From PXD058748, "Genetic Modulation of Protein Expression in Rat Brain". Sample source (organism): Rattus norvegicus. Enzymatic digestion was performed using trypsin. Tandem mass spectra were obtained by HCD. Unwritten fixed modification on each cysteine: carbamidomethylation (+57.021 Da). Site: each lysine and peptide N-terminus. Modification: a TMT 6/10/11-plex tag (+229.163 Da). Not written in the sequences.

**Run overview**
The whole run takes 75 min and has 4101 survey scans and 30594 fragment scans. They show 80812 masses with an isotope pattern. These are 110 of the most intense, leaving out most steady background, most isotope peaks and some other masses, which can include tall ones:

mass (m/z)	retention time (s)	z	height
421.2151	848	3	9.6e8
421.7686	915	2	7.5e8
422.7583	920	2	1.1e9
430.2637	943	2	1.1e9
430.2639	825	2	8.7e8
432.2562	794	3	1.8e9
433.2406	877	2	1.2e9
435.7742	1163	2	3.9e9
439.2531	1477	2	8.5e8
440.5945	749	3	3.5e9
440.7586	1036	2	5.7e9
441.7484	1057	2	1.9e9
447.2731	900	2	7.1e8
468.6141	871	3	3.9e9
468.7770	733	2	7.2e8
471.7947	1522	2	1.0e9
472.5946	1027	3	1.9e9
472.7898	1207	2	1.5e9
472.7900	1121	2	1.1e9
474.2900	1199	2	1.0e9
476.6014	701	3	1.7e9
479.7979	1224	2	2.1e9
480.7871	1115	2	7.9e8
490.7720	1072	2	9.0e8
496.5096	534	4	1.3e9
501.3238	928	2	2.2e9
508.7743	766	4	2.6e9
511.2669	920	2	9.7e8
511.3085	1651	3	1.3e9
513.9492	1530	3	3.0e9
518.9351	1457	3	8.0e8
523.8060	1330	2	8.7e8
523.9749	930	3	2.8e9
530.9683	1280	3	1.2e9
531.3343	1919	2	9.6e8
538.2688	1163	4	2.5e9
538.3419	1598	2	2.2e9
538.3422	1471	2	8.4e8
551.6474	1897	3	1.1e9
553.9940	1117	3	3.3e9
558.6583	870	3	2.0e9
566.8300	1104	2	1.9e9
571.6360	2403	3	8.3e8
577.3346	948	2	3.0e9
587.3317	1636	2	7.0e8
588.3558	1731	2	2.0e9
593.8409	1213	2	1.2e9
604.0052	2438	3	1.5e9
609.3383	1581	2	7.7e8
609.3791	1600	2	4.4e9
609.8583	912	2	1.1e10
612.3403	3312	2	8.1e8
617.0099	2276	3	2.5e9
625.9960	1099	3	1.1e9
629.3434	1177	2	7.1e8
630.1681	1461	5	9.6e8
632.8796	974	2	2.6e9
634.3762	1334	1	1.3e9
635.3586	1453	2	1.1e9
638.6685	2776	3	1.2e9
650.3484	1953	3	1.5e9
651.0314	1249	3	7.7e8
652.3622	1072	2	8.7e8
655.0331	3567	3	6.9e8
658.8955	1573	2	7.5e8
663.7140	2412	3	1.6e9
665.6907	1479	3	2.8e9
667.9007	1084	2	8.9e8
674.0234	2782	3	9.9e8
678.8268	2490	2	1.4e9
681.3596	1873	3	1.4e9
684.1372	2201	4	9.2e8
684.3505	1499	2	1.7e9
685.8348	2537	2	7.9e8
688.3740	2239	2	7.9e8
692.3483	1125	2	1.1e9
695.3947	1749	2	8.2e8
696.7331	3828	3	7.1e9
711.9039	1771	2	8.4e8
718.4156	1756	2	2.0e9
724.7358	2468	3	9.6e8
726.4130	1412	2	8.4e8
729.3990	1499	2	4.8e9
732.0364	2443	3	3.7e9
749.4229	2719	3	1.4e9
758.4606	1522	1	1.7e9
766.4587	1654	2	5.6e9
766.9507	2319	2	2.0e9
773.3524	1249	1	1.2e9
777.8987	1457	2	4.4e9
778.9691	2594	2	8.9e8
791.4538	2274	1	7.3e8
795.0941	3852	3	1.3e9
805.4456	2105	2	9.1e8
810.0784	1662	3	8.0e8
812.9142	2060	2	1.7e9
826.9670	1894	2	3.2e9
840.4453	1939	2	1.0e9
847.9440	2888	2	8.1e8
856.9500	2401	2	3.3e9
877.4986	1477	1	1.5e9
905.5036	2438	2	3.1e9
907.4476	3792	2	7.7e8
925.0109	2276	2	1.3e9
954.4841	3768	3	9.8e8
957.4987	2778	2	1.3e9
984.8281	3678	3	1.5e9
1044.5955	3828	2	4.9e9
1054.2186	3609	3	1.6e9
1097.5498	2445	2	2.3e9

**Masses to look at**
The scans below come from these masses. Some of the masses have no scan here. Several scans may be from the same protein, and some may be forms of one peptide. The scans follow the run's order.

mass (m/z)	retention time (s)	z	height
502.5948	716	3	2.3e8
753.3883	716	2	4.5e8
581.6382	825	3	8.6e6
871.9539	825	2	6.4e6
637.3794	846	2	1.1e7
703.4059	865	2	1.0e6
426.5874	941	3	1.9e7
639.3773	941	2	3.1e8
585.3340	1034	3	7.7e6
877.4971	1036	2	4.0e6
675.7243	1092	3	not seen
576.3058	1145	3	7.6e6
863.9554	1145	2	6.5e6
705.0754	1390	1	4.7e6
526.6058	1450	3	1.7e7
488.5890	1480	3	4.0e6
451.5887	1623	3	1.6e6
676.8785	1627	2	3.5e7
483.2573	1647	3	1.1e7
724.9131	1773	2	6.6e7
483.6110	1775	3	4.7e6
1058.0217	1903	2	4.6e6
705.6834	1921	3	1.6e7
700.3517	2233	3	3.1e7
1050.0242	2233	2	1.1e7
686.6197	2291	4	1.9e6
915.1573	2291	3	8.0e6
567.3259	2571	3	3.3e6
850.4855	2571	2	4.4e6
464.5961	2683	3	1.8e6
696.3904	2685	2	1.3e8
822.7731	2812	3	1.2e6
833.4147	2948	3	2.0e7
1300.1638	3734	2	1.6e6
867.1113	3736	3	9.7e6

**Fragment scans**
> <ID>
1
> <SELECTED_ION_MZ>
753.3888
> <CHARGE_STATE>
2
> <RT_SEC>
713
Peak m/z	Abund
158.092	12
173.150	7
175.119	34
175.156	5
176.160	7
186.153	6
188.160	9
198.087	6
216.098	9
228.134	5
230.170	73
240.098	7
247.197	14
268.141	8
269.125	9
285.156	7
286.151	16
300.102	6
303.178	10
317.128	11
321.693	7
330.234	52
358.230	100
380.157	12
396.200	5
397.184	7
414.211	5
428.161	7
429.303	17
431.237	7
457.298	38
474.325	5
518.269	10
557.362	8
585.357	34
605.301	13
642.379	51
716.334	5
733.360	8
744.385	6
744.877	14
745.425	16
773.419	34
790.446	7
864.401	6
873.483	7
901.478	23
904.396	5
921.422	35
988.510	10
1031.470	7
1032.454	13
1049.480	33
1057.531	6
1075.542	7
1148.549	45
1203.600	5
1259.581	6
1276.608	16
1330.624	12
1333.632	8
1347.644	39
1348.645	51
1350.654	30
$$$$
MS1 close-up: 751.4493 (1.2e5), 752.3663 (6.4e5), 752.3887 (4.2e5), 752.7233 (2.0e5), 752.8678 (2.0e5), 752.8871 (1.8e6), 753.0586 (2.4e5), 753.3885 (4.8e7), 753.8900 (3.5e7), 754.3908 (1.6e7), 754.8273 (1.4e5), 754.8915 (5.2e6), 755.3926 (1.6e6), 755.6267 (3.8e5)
Fragment matches:
175.119 y1
303.178 y2
431.237 y3
518.269 y4
605.301 y5
733.360 y6
864.401 y7
921.422 y8
1049.480 y9
1148.549 y10
358.230 b1
457.298 b2
585.357 b3
642.379 b4
773.419 b5
901.478 b6
988.510 b7
1075.542 b8
1203.600 b9
158.092 y1-NH3
286.151 y2-NH3
414.211 y3-NH3
716.334 y6-NH3
904.396 y8-NH3
1031.470 y9-H2O
1032.454 y9-NH3
1057.531 b8-H2O
330.234 a1
429.303 a2
557.362 a3
745.425 a5
873.483 a6
744.385 parent-H2O++
744.877 parent-NH3++
198.087 int QS-H2O
216.098 int QS
228.134 int VQ
285.156 int VQG
317.128 int QGM
230.170 intact tag
Sequences that fit:
* QVQGMQSSQQR (prob. 0.99)
From: V-type proton ATPase subunit G (Atp6v1g2, F7EMR7)

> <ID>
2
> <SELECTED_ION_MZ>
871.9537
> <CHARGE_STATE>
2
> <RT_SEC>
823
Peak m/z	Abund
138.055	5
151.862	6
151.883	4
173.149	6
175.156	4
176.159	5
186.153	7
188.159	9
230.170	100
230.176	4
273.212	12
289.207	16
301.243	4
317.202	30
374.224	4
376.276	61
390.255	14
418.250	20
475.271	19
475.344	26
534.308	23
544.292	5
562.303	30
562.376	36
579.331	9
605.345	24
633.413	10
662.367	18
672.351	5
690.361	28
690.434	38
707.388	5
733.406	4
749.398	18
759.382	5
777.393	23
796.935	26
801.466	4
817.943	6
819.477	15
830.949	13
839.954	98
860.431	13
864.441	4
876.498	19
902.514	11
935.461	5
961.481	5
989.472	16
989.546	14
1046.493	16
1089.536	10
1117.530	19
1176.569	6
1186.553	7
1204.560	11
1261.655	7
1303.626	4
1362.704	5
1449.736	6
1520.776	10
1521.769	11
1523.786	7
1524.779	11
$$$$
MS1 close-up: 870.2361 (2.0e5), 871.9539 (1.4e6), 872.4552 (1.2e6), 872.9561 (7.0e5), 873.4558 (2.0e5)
Fragment matches:
376.276 y1
475.344 y2
562.376 y3
633.413 y4
690.434 y5
819.477 y6
317.202 b1
418.250 b2
475.271 b3
562.303 b4
690.361 b5
777.393 b6
801.466 y6-H2O
902.514 y7-CH4SO
989.546 y8-CH4SO
1261.655 y11-CH4SO
1362.704 y12-CH4SO
544.292 b4-H2O
672.351 b5-H2O
759.382 b6-H2O
860.431 b7-CH4SO
989.472 b8-CH4SO
1046.493 b9-CH4SO
1117.530 b10-CH4SO
1204.560 b11-CH4SO
1303.626 b12-CH4SO
289.207 a1
390.255 a2
534.308 a4
662.367 a5
749.398 a6
839.954 parent-CH4SO++
230.170 intact tag
Sequences that fit:
* STGSQSM(+15.99)EGASVK (prob. 0.99)
From: WASH complex subunit 2 (Washc2, Q80X08)

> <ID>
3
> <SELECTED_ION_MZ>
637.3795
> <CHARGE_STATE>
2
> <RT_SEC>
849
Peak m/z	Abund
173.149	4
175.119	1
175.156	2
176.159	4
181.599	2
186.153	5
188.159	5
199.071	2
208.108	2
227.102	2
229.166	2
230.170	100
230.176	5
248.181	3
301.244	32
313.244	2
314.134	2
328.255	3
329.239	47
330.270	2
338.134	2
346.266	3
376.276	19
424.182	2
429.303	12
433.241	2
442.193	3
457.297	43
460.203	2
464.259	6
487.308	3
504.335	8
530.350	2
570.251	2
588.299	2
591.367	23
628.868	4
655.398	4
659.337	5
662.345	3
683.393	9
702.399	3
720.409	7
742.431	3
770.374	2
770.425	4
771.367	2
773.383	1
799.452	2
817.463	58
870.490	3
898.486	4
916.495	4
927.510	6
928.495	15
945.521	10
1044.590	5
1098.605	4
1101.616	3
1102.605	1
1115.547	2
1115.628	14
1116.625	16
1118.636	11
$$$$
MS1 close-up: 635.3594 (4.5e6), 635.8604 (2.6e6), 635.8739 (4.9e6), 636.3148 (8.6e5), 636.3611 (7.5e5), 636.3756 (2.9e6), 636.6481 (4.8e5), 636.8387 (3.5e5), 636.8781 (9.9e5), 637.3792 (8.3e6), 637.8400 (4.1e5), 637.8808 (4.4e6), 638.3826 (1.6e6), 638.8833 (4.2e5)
Fragment matches:
376.276 y1
504.335 y2
591.367 y3
720.409 y4
817.463 y5
945.521 y6
329.239 b1
457.297 b2
683.393 b4
770.425 b5
898.486 b6
487.308 y2-NH3
702.399 y4-H2O
799.452 y5-H2O
927.510 y6-H2O
928.495 y6-NH3
464.259 y6-H2O++
301.244 a1
429.303 a2
655.398 a4
742.431 a5
870.490 a6
628.868 parent-NH3++
227.102 int PE
314.134 int PES
442.193 int QPES
230.170 intact tag
Sequences that fit:
* VQPESQK (prob. 0.99)
From: Synaptic vesicular amine transporter (Slc18a2, Q01827)

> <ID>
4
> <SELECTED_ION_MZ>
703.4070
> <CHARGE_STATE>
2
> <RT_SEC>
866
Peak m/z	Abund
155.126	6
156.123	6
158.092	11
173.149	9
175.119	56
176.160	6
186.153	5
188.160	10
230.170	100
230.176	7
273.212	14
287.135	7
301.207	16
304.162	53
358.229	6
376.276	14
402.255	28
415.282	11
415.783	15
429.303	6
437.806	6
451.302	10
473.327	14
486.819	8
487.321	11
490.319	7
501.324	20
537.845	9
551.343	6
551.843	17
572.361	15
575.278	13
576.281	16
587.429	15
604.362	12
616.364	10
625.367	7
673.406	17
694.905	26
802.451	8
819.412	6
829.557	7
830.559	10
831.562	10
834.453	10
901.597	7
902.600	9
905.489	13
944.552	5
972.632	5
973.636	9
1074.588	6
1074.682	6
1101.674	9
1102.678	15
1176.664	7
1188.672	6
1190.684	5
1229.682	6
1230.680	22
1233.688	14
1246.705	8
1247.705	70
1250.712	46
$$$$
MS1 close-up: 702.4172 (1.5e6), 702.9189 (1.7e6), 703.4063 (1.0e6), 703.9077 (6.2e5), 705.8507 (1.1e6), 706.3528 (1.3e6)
Fragment matches:
376.276 y1
490.319 y2
604.362 y3
834.453 y5
905.489 y6
301.207 b1
402.255 b2
501.324 b3
572.361 b4
673.406 b5
802.451 b6
273.212 a1
473.327 a3
230.170 intact tag
Sequences that fit:
* ATVATENNK (prob. 0.99)
From: E3 ubiquitin-protein ligase UBR5 (Ubr5, Q62671)

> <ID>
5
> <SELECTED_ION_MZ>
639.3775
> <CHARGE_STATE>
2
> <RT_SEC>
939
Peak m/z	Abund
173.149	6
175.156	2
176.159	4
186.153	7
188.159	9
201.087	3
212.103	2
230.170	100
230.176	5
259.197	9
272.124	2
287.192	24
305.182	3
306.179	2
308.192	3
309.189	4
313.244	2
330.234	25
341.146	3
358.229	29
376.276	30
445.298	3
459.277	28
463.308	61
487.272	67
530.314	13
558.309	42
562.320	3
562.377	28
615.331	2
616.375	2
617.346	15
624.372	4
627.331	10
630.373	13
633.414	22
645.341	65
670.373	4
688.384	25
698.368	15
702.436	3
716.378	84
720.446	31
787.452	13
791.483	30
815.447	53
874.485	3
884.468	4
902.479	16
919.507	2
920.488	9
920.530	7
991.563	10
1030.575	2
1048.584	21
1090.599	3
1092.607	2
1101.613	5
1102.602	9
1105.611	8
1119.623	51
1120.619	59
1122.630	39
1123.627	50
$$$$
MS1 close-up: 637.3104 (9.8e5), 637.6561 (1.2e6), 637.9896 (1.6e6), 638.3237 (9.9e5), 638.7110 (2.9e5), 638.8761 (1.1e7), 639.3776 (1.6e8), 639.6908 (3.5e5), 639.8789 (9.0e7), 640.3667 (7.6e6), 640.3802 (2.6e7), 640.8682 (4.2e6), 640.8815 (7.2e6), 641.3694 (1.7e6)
Fragment matches:
376.276 y1
463.308 y2
562.377 y3
633.414 y4
720.446 y5
791.483 y6
920.530 y7
991.563 y8
287.192 b1
358.229 b2
487.272 b3
558.309 b4
645.341 b5
716.378 b6
815.447 b7
902.479 b8
445.298 y2-H2O
702.436 y5-H2O
627.331 b5-H2O
698.368 b6-H2O
884.468 b8-H2O
259.197 a1
330.234 a2
459.277 a3
530.314 a4
617.346 a5
688.384 a6
787.452 a7
874.485 a8
630.373 parent-H2O++
201.087 int AE
272.124 int AEA
230.170 intact tag
Sequences that fit:
* GAEASAVSK (prob. 0.99)
From: MARCKS-related protein (Marcksl1, Q9EPH2)

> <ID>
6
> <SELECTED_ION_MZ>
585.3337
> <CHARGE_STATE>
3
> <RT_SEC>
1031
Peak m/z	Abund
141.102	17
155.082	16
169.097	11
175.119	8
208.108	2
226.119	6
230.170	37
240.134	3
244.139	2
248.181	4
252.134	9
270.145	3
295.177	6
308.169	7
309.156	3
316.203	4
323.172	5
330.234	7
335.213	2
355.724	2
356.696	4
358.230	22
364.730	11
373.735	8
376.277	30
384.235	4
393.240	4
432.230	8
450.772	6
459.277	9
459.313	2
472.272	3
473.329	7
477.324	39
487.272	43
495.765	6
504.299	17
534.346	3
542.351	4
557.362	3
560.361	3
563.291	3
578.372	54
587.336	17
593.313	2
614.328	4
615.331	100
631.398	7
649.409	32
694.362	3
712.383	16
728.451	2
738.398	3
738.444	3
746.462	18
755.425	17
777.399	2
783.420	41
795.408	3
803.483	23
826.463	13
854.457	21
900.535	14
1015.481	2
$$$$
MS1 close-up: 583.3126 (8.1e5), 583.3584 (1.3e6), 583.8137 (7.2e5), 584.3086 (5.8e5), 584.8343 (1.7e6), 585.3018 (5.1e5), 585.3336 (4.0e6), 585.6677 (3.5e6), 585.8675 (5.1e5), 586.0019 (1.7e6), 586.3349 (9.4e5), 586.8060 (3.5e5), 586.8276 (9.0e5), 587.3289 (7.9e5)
Fragment matches:
376.277 y1
477.324 y2
578.372 y3
649.409 y4
746.462 y5
373.735 y5++
803.483 y6
900.535 y7
450.772 y7++
358.230 b1
487.272 b2
615.331 b3
712.383 b4
783.420 b5
854.457 b6
459.313 y2-H2O
560.361 y3-H2O
631.398 y4-H2O
316.203 y4-H2O++
728.451 y5-H2O
364.730 y5-H2O++
393.240 y6-H2O++
330.234 a1
459.277 a2
587.336 a3
755.425 a5
826.463 a6
141.102 int PA-CO
155.082 int PG
169.097 int PA
226.119 int QP
240.134 int PAA
252.134 int PGP
270.145 int PAT
323.172 int APGP
230.170 intact tag
Sequences that fit:
* QEQPAAPGPATTK (prob. 0.99)
From: Cell cycle exit and neuronal differentiation protein 1 (Cend1, Q5FVI4)

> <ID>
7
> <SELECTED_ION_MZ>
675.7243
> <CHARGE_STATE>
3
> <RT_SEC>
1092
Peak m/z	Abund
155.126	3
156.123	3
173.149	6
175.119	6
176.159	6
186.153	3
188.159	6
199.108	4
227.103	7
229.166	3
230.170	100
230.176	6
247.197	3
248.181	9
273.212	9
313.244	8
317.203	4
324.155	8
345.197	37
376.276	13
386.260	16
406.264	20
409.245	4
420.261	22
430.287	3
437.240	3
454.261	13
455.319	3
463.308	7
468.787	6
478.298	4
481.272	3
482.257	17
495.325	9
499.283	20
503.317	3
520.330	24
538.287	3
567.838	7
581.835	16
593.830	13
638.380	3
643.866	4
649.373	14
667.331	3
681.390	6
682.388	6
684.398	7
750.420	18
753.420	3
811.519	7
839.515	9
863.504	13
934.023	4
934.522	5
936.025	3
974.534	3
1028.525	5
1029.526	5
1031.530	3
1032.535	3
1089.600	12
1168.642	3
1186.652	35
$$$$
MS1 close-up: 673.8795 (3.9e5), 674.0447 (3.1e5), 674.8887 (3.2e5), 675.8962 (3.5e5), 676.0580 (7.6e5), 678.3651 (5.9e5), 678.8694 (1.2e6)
Fragment matches:
376.276 y1
463.308 y2
520.330 y3
649.373 y4
750.420 y5
863.504 y6
1089.600 y8
1186.652 y9
593.830 y9++
345.197 b1
482.257 b2
839.515 b3
420.261 b3++
468.787 b4++
581.835 b6++
638.380 b7++
753.420 b9++
974.534 y7-H2O
1168.642 y9-H2O
317.203 a1
454.261 a2
811.519 a3
199.108 int PE-CO
227.103 int PE
324.155 int PPE
437.240 int PPEL
455.319 int KP
495.325 int HK
538.287 int PPELT
667.331 int PPELTE
230.170 intact tag
Sequences that fit:
* DHKPPELTEGSK (prob. 0.99)
From: WASH complex subunit 2 (Washc2, Q80X08)

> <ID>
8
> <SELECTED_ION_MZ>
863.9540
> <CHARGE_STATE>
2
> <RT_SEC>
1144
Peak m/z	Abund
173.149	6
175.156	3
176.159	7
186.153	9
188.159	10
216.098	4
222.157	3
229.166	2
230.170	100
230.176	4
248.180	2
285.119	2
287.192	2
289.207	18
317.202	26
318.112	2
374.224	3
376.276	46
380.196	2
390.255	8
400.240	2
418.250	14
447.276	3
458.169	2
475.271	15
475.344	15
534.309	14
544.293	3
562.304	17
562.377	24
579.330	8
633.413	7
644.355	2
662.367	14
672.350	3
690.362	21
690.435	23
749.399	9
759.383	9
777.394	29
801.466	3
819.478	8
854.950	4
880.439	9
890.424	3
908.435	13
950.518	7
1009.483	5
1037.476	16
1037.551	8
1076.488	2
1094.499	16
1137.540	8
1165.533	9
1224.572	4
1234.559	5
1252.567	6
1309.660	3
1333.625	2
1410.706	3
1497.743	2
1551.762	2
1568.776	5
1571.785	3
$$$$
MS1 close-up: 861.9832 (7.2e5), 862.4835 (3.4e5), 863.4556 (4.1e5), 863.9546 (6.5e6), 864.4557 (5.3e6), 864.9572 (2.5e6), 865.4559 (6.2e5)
Against scan 2, the neutral mass is about 16.00 Da lighter. Shared peaks include scan 2's b5, b6, y1, y2, y3, y4, y5 and y6.
Fragment matches:
376.276 y1
475.344 y2
562.377 y3
633.413 y4
690.435 y5
819.478 y6
950.518 y7
1037.551 y8
1309.660 y11
1410.706 y12
317.202 b1
418.250 b2
475.271 b3
562.304 b4
690.362 b5
777.394 b6
908.435 b7
1037.476 b8
1094.499 b9
1165.533 b10
1252.567 b11
801.466 y6-H2O
400.240 b2-H2O
544.293 b4-H2O
672.350 b5-H2O
759.383 b6-H2O
890.424 b7-H2O
1076.488 b9-H2O
1234.559 b11-H2O
1333.625 b12-H2O
289.207 a1
390.255 a2
447.276 a3
534.309 a4
662.367 a5
749.399 a6
880.439 a7
1009.483 a8
1137.540 a10
1224.572 a11
854.950 parent-H2O++
216.098 int SQ
318.112 int MEG
230.170 intact tag
Sequences that fit:
* STGSQSMEGASVK (prob. 0.99)
From: WASH complex subunit 2 (Washc2, Q80X08)

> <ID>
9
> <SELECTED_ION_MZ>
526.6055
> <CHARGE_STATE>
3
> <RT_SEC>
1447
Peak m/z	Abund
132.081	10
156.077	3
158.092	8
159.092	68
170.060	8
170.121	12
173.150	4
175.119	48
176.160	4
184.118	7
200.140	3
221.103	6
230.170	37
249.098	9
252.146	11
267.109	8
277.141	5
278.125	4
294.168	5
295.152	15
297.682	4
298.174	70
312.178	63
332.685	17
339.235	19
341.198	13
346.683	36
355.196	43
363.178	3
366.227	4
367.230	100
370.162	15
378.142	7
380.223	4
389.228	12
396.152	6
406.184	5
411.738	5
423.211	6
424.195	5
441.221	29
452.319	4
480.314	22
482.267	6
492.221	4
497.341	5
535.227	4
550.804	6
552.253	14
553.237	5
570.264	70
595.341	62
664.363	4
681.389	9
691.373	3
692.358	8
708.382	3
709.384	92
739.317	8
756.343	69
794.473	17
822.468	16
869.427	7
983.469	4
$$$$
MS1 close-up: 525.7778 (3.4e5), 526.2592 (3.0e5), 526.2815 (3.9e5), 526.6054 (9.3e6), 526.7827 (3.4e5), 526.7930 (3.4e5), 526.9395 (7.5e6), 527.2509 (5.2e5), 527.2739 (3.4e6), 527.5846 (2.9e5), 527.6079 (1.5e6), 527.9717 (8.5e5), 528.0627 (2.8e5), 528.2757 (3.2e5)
Fragment matches:
175.119 y1
312.178 y2
441.221 y3
570.264 y4
756.343 y5
869.427 y6
983.469 y7
367.230 b1
184.118 b1++
480.314 b2
595.341 b3
298.174 b3++
709.384 b4
355.196 b4++
822.468 b5
411.738 b5++
158.092 y1-NH3
294.168 y2-H2O
295.152 y2-NH3
423.211 y3-H2O
424.195 y3-NH3
552.253 y4-H2O
553.237 y4-NH3
739.317 y5-NH3
370.162 y5-NH3++
691.373 b4-H2O
692.358 b4-NH3
346.683 b4-NH3++
339.235 a1
452.319 a2
681.389 a4
794.473 a5
249.098 int EH-H2O
267.109 int EH
378.142 int EEH-H2O
396.152 int EEH
159.092 immonium W
230.170 intact tag
Sequences that fit:
* HLDNLWEEHR (prob. 0.99)
From: E3 ubiquitin-protein ligase RNF14 (Rnf14, A6J3G1)

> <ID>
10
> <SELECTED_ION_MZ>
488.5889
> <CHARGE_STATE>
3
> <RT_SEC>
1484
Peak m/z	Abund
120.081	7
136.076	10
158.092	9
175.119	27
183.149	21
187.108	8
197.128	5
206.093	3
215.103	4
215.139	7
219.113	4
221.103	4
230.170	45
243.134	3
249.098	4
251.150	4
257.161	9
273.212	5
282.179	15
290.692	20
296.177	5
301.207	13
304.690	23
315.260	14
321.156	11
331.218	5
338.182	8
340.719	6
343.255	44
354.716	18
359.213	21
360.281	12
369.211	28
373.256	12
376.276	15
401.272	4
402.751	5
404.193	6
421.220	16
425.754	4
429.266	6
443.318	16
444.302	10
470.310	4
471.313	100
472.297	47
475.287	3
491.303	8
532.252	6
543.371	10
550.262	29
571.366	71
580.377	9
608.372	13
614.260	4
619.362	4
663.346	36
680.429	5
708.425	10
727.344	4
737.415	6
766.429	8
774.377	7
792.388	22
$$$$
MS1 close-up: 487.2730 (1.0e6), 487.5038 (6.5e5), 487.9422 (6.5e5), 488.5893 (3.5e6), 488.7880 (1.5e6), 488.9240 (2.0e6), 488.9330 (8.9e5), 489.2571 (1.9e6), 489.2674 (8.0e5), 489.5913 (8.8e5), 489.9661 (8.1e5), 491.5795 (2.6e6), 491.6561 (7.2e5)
Fragment matches:
175.119 y1
338.182 y2
614.260 y4
727.344 y5
343.255 b1
471.313 b2
608.372 b3
304.690 b3++
737.415 b4
369.211 b4++
425.754 b5++
158.092 y1-NH3
321.156 y2-NH3
421.220 y3-CH4SO
550.262 y4-CH4SO
663.346 y5-CH4SO
792.388 y6-CH4SO
296.177 b3-NH3++
315.260 a1
443.318 a2
580.377 a3
136.076 immonium Y
230.170 intact tag
Sequences that fit:
* LQHEIEM(+15.99)YR (prob. 0.99)
From: Fatty-acid amide hydrolase 1 (Faah, P97612)

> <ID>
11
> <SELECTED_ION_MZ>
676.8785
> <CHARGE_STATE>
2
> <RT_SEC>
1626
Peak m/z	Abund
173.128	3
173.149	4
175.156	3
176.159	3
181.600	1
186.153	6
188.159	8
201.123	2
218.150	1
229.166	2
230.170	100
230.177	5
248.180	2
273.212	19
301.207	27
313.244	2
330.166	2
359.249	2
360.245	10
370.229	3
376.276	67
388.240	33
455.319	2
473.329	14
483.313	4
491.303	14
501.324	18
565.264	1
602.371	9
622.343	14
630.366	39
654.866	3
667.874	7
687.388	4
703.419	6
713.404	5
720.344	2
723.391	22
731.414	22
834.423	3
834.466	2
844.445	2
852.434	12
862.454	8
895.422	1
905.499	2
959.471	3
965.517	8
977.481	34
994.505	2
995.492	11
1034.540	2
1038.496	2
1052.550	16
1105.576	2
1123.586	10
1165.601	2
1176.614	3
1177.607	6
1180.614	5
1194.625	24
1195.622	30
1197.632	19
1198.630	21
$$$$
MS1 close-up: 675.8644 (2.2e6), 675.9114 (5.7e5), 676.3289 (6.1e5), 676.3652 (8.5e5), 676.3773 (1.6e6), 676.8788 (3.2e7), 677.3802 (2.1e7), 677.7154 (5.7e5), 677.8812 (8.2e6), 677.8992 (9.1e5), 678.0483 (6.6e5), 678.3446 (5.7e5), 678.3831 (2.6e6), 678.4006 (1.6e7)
Fragment matches:
376.276 y1
491.303 y2
622.343 y3
723.391 y4
852.434 y5
965.517 y6
1052.550 y7
301.207 b1
388.240 b2
501.324 b3
630.366 b4
731.414 b5
862.454 b6
977.481 b7
359.249 y1-NH3
834.423 y5-H2O
1034.540 y7-H2O
370.229 b2-H2O
483.313 b3-H2O
713.404 b5-H2O
844.445 b6-H2O
959.471 b7-H2O
273.212 a1
360.245 a2
473.329 a3
602.371 a4
703.419 a5
667.874 parent-H2O++
173.128 int SL-CO
201.123 int SL
330.166 int SLE
230.170 intact tag
Sequences that fit:
* ASLETMDK (prob. 0.99)
From: Fatty-acid amide hydrolase 1 (Faah, P97612)

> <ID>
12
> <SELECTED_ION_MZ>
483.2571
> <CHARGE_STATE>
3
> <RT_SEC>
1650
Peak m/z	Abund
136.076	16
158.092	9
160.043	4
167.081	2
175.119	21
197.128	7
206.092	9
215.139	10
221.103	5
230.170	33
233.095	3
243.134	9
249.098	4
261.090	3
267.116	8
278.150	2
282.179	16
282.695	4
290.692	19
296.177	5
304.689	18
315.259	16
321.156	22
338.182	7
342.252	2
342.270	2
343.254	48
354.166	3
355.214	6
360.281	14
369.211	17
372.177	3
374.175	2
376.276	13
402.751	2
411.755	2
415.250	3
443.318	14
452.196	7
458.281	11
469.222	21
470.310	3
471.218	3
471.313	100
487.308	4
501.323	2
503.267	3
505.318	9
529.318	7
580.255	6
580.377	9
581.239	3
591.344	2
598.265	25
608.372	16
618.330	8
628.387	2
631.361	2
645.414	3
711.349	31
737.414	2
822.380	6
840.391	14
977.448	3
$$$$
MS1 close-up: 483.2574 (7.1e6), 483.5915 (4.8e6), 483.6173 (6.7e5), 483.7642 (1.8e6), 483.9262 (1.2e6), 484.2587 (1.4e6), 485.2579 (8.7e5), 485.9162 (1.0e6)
Relative to scan 10, this peptide measures about 16.00 Da lighter. The peaks in common include that scan's b1, b2, b3, b3++, b4, b4++, y1 and y2. Moved by the same mass: scan 10's y4 to 598.265, y5 to 711.349.
Fragment matches:
175.119 y1
338.182 y2
469.222 y3
598.265 y4
711.349 y5
840.391 y6
977.448 y7
343.254 b1
471.313 b2
608.372 b3
304.689 b3++
737.414 b4
369.211 b4++
158.092 y1-NH3
321.156 y2-NH3
452.196 y3-NH3
580.255 y4-H2O
581.239 y4-NH3
822.380 y6-H2O
591.344 b3-NH3
296.177 b3-NH3++
315.259 a1
443.318 a2
580.377 a3
215.139 int EI-CO
233.095 int EM-CO
243.134 int EI
261.090 int EM
354.166 int EIE-H2O
372.177 int EIE
374.175 int IEM
136.076 immonium Y
230.170 intact tag
Sequences that fit:
* LQHEIEMYR (prob. 0.99)
From: Fatty-acid amide hydrolase 1 (Faah, P97612)

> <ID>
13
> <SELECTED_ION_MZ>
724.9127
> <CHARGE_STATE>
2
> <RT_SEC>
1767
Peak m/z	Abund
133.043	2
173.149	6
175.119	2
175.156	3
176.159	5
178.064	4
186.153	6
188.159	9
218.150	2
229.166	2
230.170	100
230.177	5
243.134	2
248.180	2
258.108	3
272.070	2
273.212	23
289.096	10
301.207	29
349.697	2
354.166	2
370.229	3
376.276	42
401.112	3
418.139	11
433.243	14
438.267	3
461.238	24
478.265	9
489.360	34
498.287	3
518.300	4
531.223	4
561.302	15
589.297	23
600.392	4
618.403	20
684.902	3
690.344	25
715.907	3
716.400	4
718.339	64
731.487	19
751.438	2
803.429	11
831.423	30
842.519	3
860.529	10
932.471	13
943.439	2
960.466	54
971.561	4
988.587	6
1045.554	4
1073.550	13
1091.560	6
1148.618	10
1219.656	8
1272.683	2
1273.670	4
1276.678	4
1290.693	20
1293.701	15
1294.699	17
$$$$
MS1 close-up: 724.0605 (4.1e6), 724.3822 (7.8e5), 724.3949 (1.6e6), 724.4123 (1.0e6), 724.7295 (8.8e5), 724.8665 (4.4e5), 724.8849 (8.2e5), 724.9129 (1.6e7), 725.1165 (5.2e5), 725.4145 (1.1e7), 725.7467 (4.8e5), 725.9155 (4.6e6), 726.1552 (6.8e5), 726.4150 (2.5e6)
Fragment matches:
376.276 y1
489.360 y2
618.403 y3
731.487 y4
860.529 y5
988.587 y6
1148.618 y7
301.207 b1
461.238 b2
589.297 b3
718.339 b4
831.423 b5
960.466 b6
1073.550 b7
600.392 y3-H2O
842.519 y5-H2O
971.561 y6-NH3
943.439 b6-NH3
273.212 a1
433.243 a2
561.302 a3
690.344 a4
803.429 a5
932.471 a6
1045.554 a7
715.907 parent-H2O++
716.400 parent-NH3++
243.134 int EL
258.108 int QE
289.096 int CQ
418.139 int CQE
531.223 int CQEL
133.043 immonium C(cam)
230.170 intact tag
Sequences that fit:
* ACQELELK (prob. 0.99)
From: Succinate--CoA ligase [GDP-forming] subunit beta, mitochondrial (Suclg2, A0A8I6AHY6)

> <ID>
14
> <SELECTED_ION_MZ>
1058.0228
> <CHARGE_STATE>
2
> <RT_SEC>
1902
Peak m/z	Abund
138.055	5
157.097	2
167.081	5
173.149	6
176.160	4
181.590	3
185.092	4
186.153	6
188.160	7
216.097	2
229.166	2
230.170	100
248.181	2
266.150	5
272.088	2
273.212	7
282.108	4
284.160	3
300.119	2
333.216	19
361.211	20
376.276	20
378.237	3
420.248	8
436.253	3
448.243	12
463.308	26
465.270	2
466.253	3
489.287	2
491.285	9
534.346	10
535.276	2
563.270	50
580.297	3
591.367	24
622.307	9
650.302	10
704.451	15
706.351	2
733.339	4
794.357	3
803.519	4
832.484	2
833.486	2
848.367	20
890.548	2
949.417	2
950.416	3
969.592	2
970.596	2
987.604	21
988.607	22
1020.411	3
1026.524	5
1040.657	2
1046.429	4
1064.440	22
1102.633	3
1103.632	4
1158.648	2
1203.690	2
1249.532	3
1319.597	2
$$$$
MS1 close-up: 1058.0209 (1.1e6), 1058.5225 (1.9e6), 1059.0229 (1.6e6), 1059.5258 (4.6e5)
Fragment matches:
376.276 y1
463.308 y2
534.346 y3
591.367 y4
704.451 y5
803.519 y6
890.548 y7
987.604 y8
1102.633 y9
1203.690 y10
361.211 b1
448.243 b2
563.270 b3
650.302 b4
969.592 y8-H2O
733.339 b5-CH4SO
848.367 b6-CH4SO
949.417 b7-CH4SO
1064.440 b8-CH4SO
333.216 a1
420.248 a2
535.276 a3
622.307 a4
157.097 int PS-CO
167.081 int PS-H2O
185.092 int PS
216.097 int GAS
266.150 int PSV-H2O
282.108 int DPS-H2O
284.160 int PSV
300.119 int DPS
230.170 intact tag
950.416 b7-CH4SO isotope
970.596 y8-H2O isotope
988.607 y8 isotope
1103.632 y9 isotope
Sequences that fit:
* MSDSM(+15.99)DTDPSVLGASK (prob. 0.99)
From: Ras-related protein Rab-3B (Rab3b, Q63941)

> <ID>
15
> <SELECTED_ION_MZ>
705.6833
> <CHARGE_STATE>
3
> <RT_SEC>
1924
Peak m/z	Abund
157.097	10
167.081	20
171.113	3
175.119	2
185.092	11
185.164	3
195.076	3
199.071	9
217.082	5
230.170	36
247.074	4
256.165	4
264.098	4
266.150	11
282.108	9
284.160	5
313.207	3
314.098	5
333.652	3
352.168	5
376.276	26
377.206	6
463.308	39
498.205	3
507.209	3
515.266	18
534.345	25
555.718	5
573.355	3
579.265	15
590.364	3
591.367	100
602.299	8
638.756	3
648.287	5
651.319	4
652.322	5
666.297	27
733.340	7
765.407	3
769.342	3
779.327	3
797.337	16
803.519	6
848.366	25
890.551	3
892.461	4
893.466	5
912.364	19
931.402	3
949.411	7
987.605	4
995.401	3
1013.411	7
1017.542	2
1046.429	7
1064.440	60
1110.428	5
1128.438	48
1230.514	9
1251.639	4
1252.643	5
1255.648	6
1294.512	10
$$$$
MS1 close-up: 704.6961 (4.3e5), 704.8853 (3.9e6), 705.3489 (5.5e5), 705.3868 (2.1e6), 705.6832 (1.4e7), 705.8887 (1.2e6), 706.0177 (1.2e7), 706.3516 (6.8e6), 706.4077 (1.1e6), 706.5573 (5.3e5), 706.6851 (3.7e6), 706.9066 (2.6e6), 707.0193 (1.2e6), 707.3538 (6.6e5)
Same neutral mass as scan 14, at another charge and at about the same time. A modification may sit on another residue here, which would move the fragments between the two sites. Shared peaks include that scan's y1, y2, y3, y4, y6, y7 and y8.
Fragment matches:
376.276 y1
463.308 y2
534.345 y3
591.367 y4
803.519 y6
890.551 y7
987.605 y8
377.206 b1
579.265 b3
666.297 b4
797.337 b5
912.364 b6
1013.411 b7
1128.438 b8
573.355 y4-H2O
515.266 b3-CH4SO
602.299 b4-CH4SO
648.287 b4-H2O
733.340 b5-CH4SO
779.327 b5-H2O
848.366 b6-CH4SO
949.411 b7-CH4SO
995.401 b7-H2O
1064.440 b8-CH4SO
1110.428 b8-H2O
1294.512 b10-H2O
769.342 a5
157.097 int PS-CO
167.081 int PS-H2O
171.113 int LG
185.092 int PS
199.071 int DT-H2O
217.082 int DT
247.074 int MD
266.150 int PSV-H2O
284.160 int PSV
230.170 intact tag
Sequences that fit:
* M(+15.99)SDSMDTDPSVLGASK (prob. 0.99)
From: Ras-related protein Rab-3B (Rab3b, Q63941)

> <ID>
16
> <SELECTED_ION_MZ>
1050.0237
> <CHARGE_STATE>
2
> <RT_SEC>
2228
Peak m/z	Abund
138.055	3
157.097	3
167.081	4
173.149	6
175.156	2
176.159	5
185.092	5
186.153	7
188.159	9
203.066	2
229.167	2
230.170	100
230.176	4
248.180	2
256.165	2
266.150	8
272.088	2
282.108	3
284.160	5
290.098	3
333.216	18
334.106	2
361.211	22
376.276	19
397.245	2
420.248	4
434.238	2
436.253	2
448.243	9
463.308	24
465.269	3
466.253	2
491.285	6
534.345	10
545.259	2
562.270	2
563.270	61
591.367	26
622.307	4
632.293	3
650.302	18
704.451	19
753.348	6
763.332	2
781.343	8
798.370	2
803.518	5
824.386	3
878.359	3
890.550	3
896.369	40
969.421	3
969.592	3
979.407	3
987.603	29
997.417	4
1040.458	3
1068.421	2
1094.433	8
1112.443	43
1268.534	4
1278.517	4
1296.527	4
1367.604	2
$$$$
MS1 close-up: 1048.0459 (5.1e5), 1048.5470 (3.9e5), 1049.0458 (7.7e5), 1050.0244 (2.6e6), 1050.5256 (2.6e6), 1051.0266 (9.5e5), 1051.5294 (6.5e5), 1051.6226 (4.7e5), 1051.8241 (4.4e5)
Compared with scan 15, the neutral mass is about 16.00 Da lighter. The peaks in common include scan 15's y1, y2, y3, y4, y6, y7 and y8. Moved by the same mass: that scan's b1 to 361.211, b3 to 563.270, b4 to 650.302, b5 to 781.343, b6 to 896.369.
Fragment matches:
376.276 y1
463.308 y2
534.345 y3
591.367 y4
704.451 y5
803.518 y6
890.550 y7
987.603 y8
361.211 b1
448.243 b2
563.270 b3
650.302 b4
781.343 b5
896.369 b6
997.417 b7
1112.443 b8
1296.527 b10
969.592 y8-H2O
545.259 b3-H2O
632.293 b4-H2O
763.332 b5-H2O
878.359 b6-H2O
979.407 b7-H2O
1094.433 b8-H2O
1278.517 b10-H2O
333.216 a1
420.248 a2
622.307 a4
753.348 a5
969.421 a7
1268.534 a10
157.097 int PS-CO
167.081 int PS-H2O
185.092 int PS
203.066 int SD
266.150 int PSV-H2O
272.088 int SDS-H2O
284.160 int PSV
290.098 int SDS
334.106 int DSM
397.245 int PSVL
230.170 intact tag
Sequences that fit:
* MSDSMDTDPSVLGASK (prob. 0.99)
From: Ras-related protein Rab-3B (Rab3b, Q63941)

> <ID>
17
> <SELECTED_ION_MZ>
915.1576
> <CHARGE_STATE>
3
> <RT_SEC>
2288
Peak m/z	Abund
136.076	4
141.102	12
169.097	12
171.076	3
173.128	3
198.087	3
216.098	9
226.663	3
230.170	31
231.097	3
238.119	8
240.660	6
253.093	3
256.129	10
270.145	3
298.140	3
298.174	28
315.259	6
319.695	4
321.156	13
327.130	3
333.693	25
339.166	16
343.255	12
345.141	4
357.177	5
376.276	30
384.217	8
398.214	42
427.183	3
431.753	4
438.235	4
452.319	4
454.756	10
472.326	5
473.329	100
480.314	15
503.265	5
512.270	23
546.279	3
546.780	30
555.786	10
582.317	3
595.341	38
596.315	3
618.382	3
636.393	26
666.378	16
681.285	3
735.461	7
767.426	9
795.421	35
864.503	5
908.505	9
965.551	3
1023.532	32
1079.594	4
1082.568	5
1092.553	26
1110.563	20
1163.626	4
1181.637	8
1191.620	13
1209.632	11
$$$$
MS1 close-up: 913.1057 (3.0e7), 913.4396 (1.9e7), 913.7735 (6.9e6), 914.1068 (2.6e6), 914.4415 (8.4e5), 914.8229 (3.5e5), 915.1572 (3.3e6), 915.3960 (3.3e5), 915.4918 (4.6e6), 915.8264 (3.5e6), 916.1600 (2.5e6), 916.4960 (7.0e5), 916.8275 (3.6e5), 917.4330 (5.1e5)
Fragment matches:
376.276 y1
473.329 y2
636.393 y3
735.461 y4
864.503 y5
965.551 y6
1079.594 y7
343.255 b1
480.314 b2
240.660 b2++
595.341 b3
298.174 b3++
666.378 b4
333.693 b4++
795.421 b5
398.214 b5++
908.505 b6
454.756 b6++
1023.532 b7
512.270 b7++
1110.563 b8
555.786 b8++
1209.632 b9
618.382 y3-H2O
503.265 b7-H2O++
1092.553 b8-H2O
546.780 b8-H2O++
1191.620 b9-H2O
596.315 b9-H2O++
315.259 a1
452.319 a2
767.426 a5
1082.568 a8
1181.637 a9
141.102 int PA-CO
169.097 int PA
198.087 int NT-H2O
216.098 int NT
231.097 int TE
238.119 int PAS-H2O
253.093 int HD
256.129 int PAS
327.130 int NTE-H2O
345.141 int NTE
357.177 int PAST
136.076 immonium Y
230.170 intact tag
Sequences that fit:
* LHDAELDSVPASTVNTEVYPK (prob. 0.99)
From: Synaptosomal-associated protein 29 (Snap29, Q9Z2P6)

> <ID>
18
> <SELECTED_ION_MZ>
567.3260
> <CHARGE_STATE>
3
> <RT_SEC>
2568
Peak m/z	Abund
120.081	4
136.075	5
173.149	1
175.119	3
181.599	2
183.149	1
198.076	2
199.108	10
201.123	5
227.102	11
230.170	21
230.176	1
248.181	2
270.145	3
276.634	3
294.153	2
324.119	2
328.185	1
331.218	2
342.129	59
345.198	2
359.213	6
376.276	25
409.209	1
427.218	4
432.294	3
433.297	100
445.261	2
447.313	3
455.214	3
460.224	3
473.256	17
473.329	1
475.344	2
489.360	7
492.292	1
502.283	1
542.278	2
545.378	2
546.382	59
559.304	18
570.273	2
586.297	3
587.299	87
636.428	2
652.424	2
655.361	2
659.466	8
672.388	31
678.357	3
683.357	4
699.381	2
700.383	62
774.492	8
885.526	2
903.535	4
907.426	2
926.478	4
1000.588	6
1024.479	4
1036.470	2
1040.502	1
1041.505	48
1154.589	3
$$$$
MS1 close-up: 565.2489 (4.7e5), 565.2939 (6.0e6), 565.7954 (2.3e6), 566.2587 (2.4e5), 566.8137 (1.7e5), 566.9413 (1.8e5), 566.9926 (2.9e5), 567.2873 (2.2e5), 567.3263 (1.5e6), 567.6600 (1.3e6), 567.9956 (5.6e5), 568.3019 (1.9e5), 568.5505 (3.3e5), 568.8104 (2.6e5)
Fragment matches:
376.276 y1
433.297 y2
546.382 y3
659.466 y4
774.492 y5
903.535 y6
1000.588 y7
359.213 b1
473.256 b2
587.299 b3
700.383 b4
926.478 b6
1041.505 b7
1154.589 b8
885.526 y6-H2O
570.273 b3-NH3
683.357 b4-NH3
1024.479 b7-NH3
331.218 a1
445.261 a2
559.304 a3
672.388 a4
199.108 int PE-CO
227.102 int PE
324.119 int PED-H2O
342.129 int PED
455.214 int LPED
230.170 intact tag
Sequences that fit:
* ENNLPEDILGK (prob. 0.99)
From: Disks large-associated protein 1 (Dlgap1, P97836)

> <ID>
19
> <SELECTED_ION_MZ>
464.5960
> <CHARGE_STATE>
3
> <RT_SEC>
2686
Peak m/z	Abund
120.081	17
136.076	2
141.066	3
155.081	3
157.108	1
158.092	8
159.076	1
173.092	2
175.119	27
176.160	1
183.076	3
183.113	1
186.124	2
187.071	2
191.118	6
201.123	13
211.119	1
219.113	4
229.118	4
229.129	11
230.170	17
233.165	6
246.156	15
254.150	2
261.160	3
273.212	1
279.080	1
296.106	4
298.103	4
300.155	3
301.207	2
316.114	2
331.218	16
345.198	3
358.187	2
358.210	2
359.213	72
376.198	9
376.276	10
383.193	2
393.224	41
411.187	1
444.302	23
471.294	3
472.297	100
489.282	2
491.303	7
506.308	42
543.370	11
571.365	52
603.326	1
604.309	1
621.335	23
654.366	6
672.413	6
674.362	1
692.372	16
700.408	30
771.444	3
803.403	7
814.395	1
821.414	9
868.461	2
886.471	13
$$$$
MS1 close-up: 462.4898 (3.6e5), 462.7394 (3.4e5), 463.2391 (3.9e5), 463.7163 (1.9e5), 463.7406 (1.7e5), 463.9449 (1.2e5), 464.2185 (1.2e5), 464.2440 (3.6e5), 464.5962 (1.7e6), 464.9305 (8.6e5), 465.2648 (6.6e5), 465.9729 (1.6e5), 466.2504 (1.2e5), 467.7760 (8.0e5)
Fragment matches:
175.119 y1
246.156 y2
393.224 y3
506.308 y4
621.335 y5
692.372 y6
821.414 y7
359.213 b1
472.297 b2
571.365 b3
700.408 b4
771.444 b5
886.471 b6
157.108 y1-H2O
158.092 y1-NH3
229.129 y2-NH3
376.198 y3-NH3
489.282 y4-NH3
603.326 y5-H2O
604.309 y5-NH3
674.362 y6-H2O
803.403 y7-H2O
868.461 b6-H2O
331.218 a1
444.302 a2
543.370 a3
672.413 a4
159.076 int AD-CO
187.071 int AD
191.118 int FA-CO
201.123 int VE-CO
219.113 int FA
229.118 int VE
233.165 int LF-CO
261.160 int LF
298.103 int EAD-H2O
300.155 int VEA
316.114 int EAD
120.081 immonium F
230.170 intact tag
Sequences that fit:
* ELVEADLFAR (prob. 0.99)
From: E3 ubiquitin-protein ligase RNF14 (Rnf14, A6J3G1)

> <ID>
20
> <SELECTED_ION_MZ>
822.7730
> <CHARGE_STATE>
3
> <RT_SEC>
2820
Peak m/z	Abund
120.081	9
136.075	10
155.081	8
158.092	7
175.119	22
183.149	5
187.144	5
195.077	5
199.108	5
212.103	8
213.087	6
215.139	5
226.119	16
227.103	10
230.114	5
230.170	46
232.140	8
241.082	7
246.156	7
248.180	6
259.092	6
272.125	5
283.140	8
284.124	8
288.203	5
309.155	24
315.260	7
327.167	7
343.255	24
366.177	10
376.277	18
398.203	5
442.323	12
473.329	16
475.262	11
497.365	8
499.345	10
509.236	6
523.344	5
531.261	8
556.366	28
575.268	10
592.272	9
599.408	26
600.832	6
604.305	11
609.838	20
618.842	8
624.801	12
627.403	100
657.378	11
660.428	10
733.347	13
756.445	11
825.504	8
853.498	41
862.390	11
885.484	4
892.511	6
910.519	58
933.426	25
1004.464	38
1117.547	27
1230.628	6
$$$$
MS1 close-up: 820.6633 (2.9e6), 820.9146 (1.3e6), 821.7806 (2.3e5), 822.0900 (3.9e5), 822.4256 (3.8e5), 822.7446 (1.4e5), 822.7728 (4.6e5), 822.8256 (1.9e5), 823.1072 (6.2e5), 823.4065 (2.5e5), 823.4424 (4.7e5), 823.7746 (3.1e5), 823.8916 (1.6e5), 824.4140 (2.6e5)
Fragment matches:
175.119 y1
246.156 y2
475.262 y4
604.305 y5
733.347 y6
862.390 y7
933.426 y8
1004.464 y9
1117.547 y10
1230.628 y11
343.255 b1
442.323 b2
499.345 b3
556.366 b4
627.403 b5
853.498 b7
910.519 b8
158.092 y1-NH3
892.511 b8-H2O
315.260 a1
599.408 a5
825.504 a7
155.081 int GP
187.144 int TL-CO
199.108 int PE-CO
212.103 int QT-H2O
215.139 int TL
226.119 int PQ
227.103 int PE
230.114 int QT
241.082 int EE-H2O
259.092 int EE
272.125 int AAE
283.140 int GPQ
284.124 int PEG
309.155 int PQT-H2O
327.167 int PQT
509.236 int PEGPQ
230.170 intact tag
Sequences that fit:
* LVGGAPEGPQTLLAAEEETQAR (prob. 0.99)
From: Choline/ethanolamine transporter FLVCR1 (Flvcr1, M0RB11)

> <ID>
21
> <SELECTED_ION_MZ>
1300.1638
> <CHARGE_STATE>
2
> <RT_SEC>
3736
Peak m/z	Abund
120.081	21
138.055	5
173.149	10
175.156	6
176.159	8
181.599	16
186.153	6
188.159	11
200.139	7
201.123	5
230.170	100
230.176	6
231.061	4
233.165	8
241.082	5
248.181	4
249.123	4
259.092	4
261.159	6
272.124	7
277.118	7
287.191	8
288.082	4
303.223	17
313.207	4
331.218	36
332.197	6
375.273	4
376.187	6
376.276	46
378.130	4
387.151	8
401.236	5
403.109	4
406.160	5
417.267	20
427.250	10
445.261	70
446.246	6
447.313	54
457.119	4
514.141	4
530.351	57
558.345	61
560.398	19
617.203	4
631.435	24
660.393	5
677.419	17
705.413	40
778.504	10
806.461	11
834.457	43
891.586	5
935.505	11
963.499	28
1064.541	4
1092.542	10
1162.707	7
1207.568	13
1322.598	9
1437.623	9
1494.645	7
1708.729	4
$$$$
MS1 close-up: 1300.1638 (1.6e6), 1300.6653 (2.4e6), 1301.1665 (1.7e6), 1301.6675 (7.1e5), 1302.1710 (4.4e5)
Fragment matches:
376.276 y1
447.313 y2
560.398 y3
631.435 y4
778.504 y5
891.586 y6
1162.707 y9
331.218 b1
445.261 b2
558.345 b3
705.413 b4
834.457 b5
963.499 b6
1092.542 b7
1207.568 b8
1322.598 b9
1437.623 b10
1494.645 b11
1708.729 b13
427.250 b2-H2O
303.223 a1
417.267 a2
530.351 a3
677.419 a4
806.461 a5
935.505 a6
1064.541 a7
231.061 int DD
233.165 int LF-CO
241.082 int EE-H2O
249.123 int FE-CO
259.092 int EE
261.159 int LF
272.124 int DGV
277.118 int FE
288.082 int DDG
332.197 int LFA
376.187 int DLF
387.151 int DDGV
403.109 int DDDG
406.160 int FEE
120.081 immonium F
230.170 intact tag
Sequences that fit:
* TNLFEEEDDDGVDLFAIAK (prob. 0.99)
From: WASH complex subunit 2 (Washc2, Q80X08)

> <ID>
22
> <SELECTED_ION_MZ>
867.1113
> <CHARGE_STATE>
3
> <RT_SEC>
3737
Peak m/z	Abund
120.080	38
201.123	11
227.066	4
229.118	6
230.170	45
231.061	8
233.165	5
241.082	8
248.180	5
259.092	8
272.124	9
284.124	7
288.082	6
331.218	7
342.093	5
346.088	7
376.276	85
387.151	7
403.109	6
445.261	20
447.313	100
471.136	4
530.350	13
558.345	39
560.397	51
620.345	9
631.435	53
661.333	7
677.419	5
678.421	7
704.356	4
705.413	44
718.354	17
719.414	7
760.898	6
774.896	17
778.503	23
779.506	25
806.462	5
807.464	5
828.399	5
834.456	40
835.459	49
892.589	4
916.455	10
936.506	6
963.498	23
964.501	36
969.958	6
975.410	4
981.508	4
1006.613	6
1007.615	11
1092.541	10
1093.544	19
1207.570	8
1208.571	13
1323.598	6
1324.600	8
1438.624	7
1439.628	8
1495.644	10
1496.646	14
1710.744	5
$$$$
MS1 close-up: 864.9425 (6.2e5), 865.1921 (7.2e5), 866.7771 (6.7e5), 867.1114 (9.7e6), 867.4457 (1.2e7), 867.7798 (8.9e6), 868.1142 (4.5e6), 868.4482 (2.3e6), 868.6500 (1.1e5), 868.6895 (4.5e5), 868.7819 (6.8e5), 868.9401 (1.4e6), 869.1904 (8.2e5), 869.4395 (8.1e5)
The same neutral mass as scan 21, in a different charge state and at about the same time. Recurring here: scan 21's b6, b7, b8, y1, y2, y3, y4 and y5.
Fragment matches:
376.276 y1
447.313 y2
560.397 y3
631.435 y4
778.503 y5
1006.613 y7
331.218 b1
445.261 b2
558.345 b3
705.413 b4
834.456 b5
963.498 b6
1092.541 b7
1207.570 b8
530.350 a3
677.419 a4
806.462 a5
201.123 int DL-CO
229.118 int DL
231.061 int DD
241.082 int EE-H2O
259.092 int EE
272.124 int DGV
288.082 int DDG
346.088 int DDD
387.151 int DDGV
403.109 int DDDG
120.080 immonium F
230.170 intact tag
Sequences that fit:
* TNLFEEEDDDGVDLFAIAK (prob. 0.99)
From: WASH complex subunit 2 (Washc2, Q80X08)

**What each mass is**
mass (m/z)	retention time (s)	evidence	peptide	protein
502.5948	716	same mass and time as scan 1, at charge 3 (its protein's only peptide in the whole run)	QVQGMQSSQQR	Atp6v1g2 (rests on one peptide)
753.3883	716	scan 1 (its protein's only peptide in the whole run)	QVQGMQSSQQR	Atp6v1g2 (rests on one peptide)
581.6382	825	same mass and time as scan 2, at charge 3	STGSQSM(+15.99)EGASVK	Washc2
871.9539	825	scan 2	STGSQSM(+15.99)EGASVK	Washc2
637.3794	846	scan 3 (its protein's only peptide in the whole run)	VQPESQK	Slc18a2 (rests on one peptide)
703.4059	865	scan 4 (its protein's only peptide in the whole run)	ATVATENNK	Ubr5 (rests on one peptide)
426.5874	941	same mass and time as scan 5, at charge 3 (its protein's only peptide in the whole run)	GAEASAVSK	Marcksl1 (rests on one peptide)
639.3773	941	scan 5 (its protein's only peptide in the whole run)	GAEASAVSK	Marcksl1 (rests on one peptide)
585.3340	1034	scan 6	QEQPAAPGPATTK	Cend1
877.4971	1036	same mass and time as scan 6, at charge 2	QEQPAAPGPATTK	Cend1
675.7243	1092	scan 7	DHKPPELTEGSK	Washc2
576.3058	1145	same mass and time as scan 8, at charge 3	STGSQSMEGASVK	Washc2
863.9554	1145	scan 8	STGSQSMEGASVK	Washc2
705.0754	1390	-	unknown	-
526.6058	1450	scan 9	HLDNLWEEHR	Rnf14
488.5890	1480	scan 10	LQHEIEM(+15.99)YR	Faah
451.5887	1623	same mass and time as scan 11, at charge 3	ASLETMDK	Faah
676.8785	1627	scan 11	ASLETMDK	Faah
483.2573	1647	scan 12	LQHEIEMYR	Faah
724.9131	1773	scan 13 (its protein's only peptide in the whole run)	ACQELELK	Suclg2 (rests on one peptide)
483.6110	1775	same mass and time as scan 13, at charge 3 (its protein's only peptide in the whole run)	ACQELELK	Suclg2 (rests on one peptide)
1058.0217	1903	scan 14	MSDSM(+15.99)DTDPSVLGASK	Rab3b
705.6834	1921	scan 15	M(+15.99)SDSMDTDPSVLGASK	Rab3b
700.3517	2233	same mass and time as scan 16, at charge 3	MSDSMDTDPSVLGASK	Rab3b
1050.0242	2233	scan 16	MSDSMDTDPSVLGASK	Rab3b
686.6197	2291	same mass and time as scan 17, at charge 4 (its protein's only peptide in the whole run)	LHDAELDSVPASTVNTEVYPK	Snap29 (rests on one peptide)
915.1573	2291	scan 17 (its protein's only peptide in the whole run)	LHDAELDSVPASTVNTEVYPK	Snap29 (rests on one peptide)
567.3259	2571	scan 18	ENNLPEDILGK	Dlgap1
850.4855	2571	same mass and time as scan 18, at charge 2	ENNLPEDILGK	Dlgap1
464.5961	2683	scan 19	ELVEADLFAR	Rnf14
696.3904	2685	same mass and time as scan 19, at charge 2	ELVEADLFAR	Rnf14
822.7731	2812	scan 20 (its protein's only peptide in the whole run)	LVGGAPEGPQTLLAAEEETQAR	Flvcr1 (rests on one peptide)
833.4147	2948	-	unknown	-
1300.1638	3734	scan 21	TNLFEEEDDDGVDLFAIAK	Washc2
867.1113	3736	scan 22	TNLFEEEDDDGVDLFAIAK	Washc2

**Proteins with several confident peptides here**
- Scans 2, 7, 8, 21 and 22: 3 peptides of WASH complex subunit 2 (Washc2, Q80X08). These scans cover residues 653-671, 903-914 and 1127-1139 of its 1328 residues.
- Scans 9 and 19: 2 peptides of E3 ubiquitin-protein ligase RNF14 (Rnf14, A6J3G1). These scans cover residues 109-118 and 286-295 of its 479 residues.
- Scans 10, 11 and 12: 2 peptides of Fatty-acid amide hydrolase 1 (Faah, P97612). These scans cover residues 50-57 and 447-455 of its 579 residues.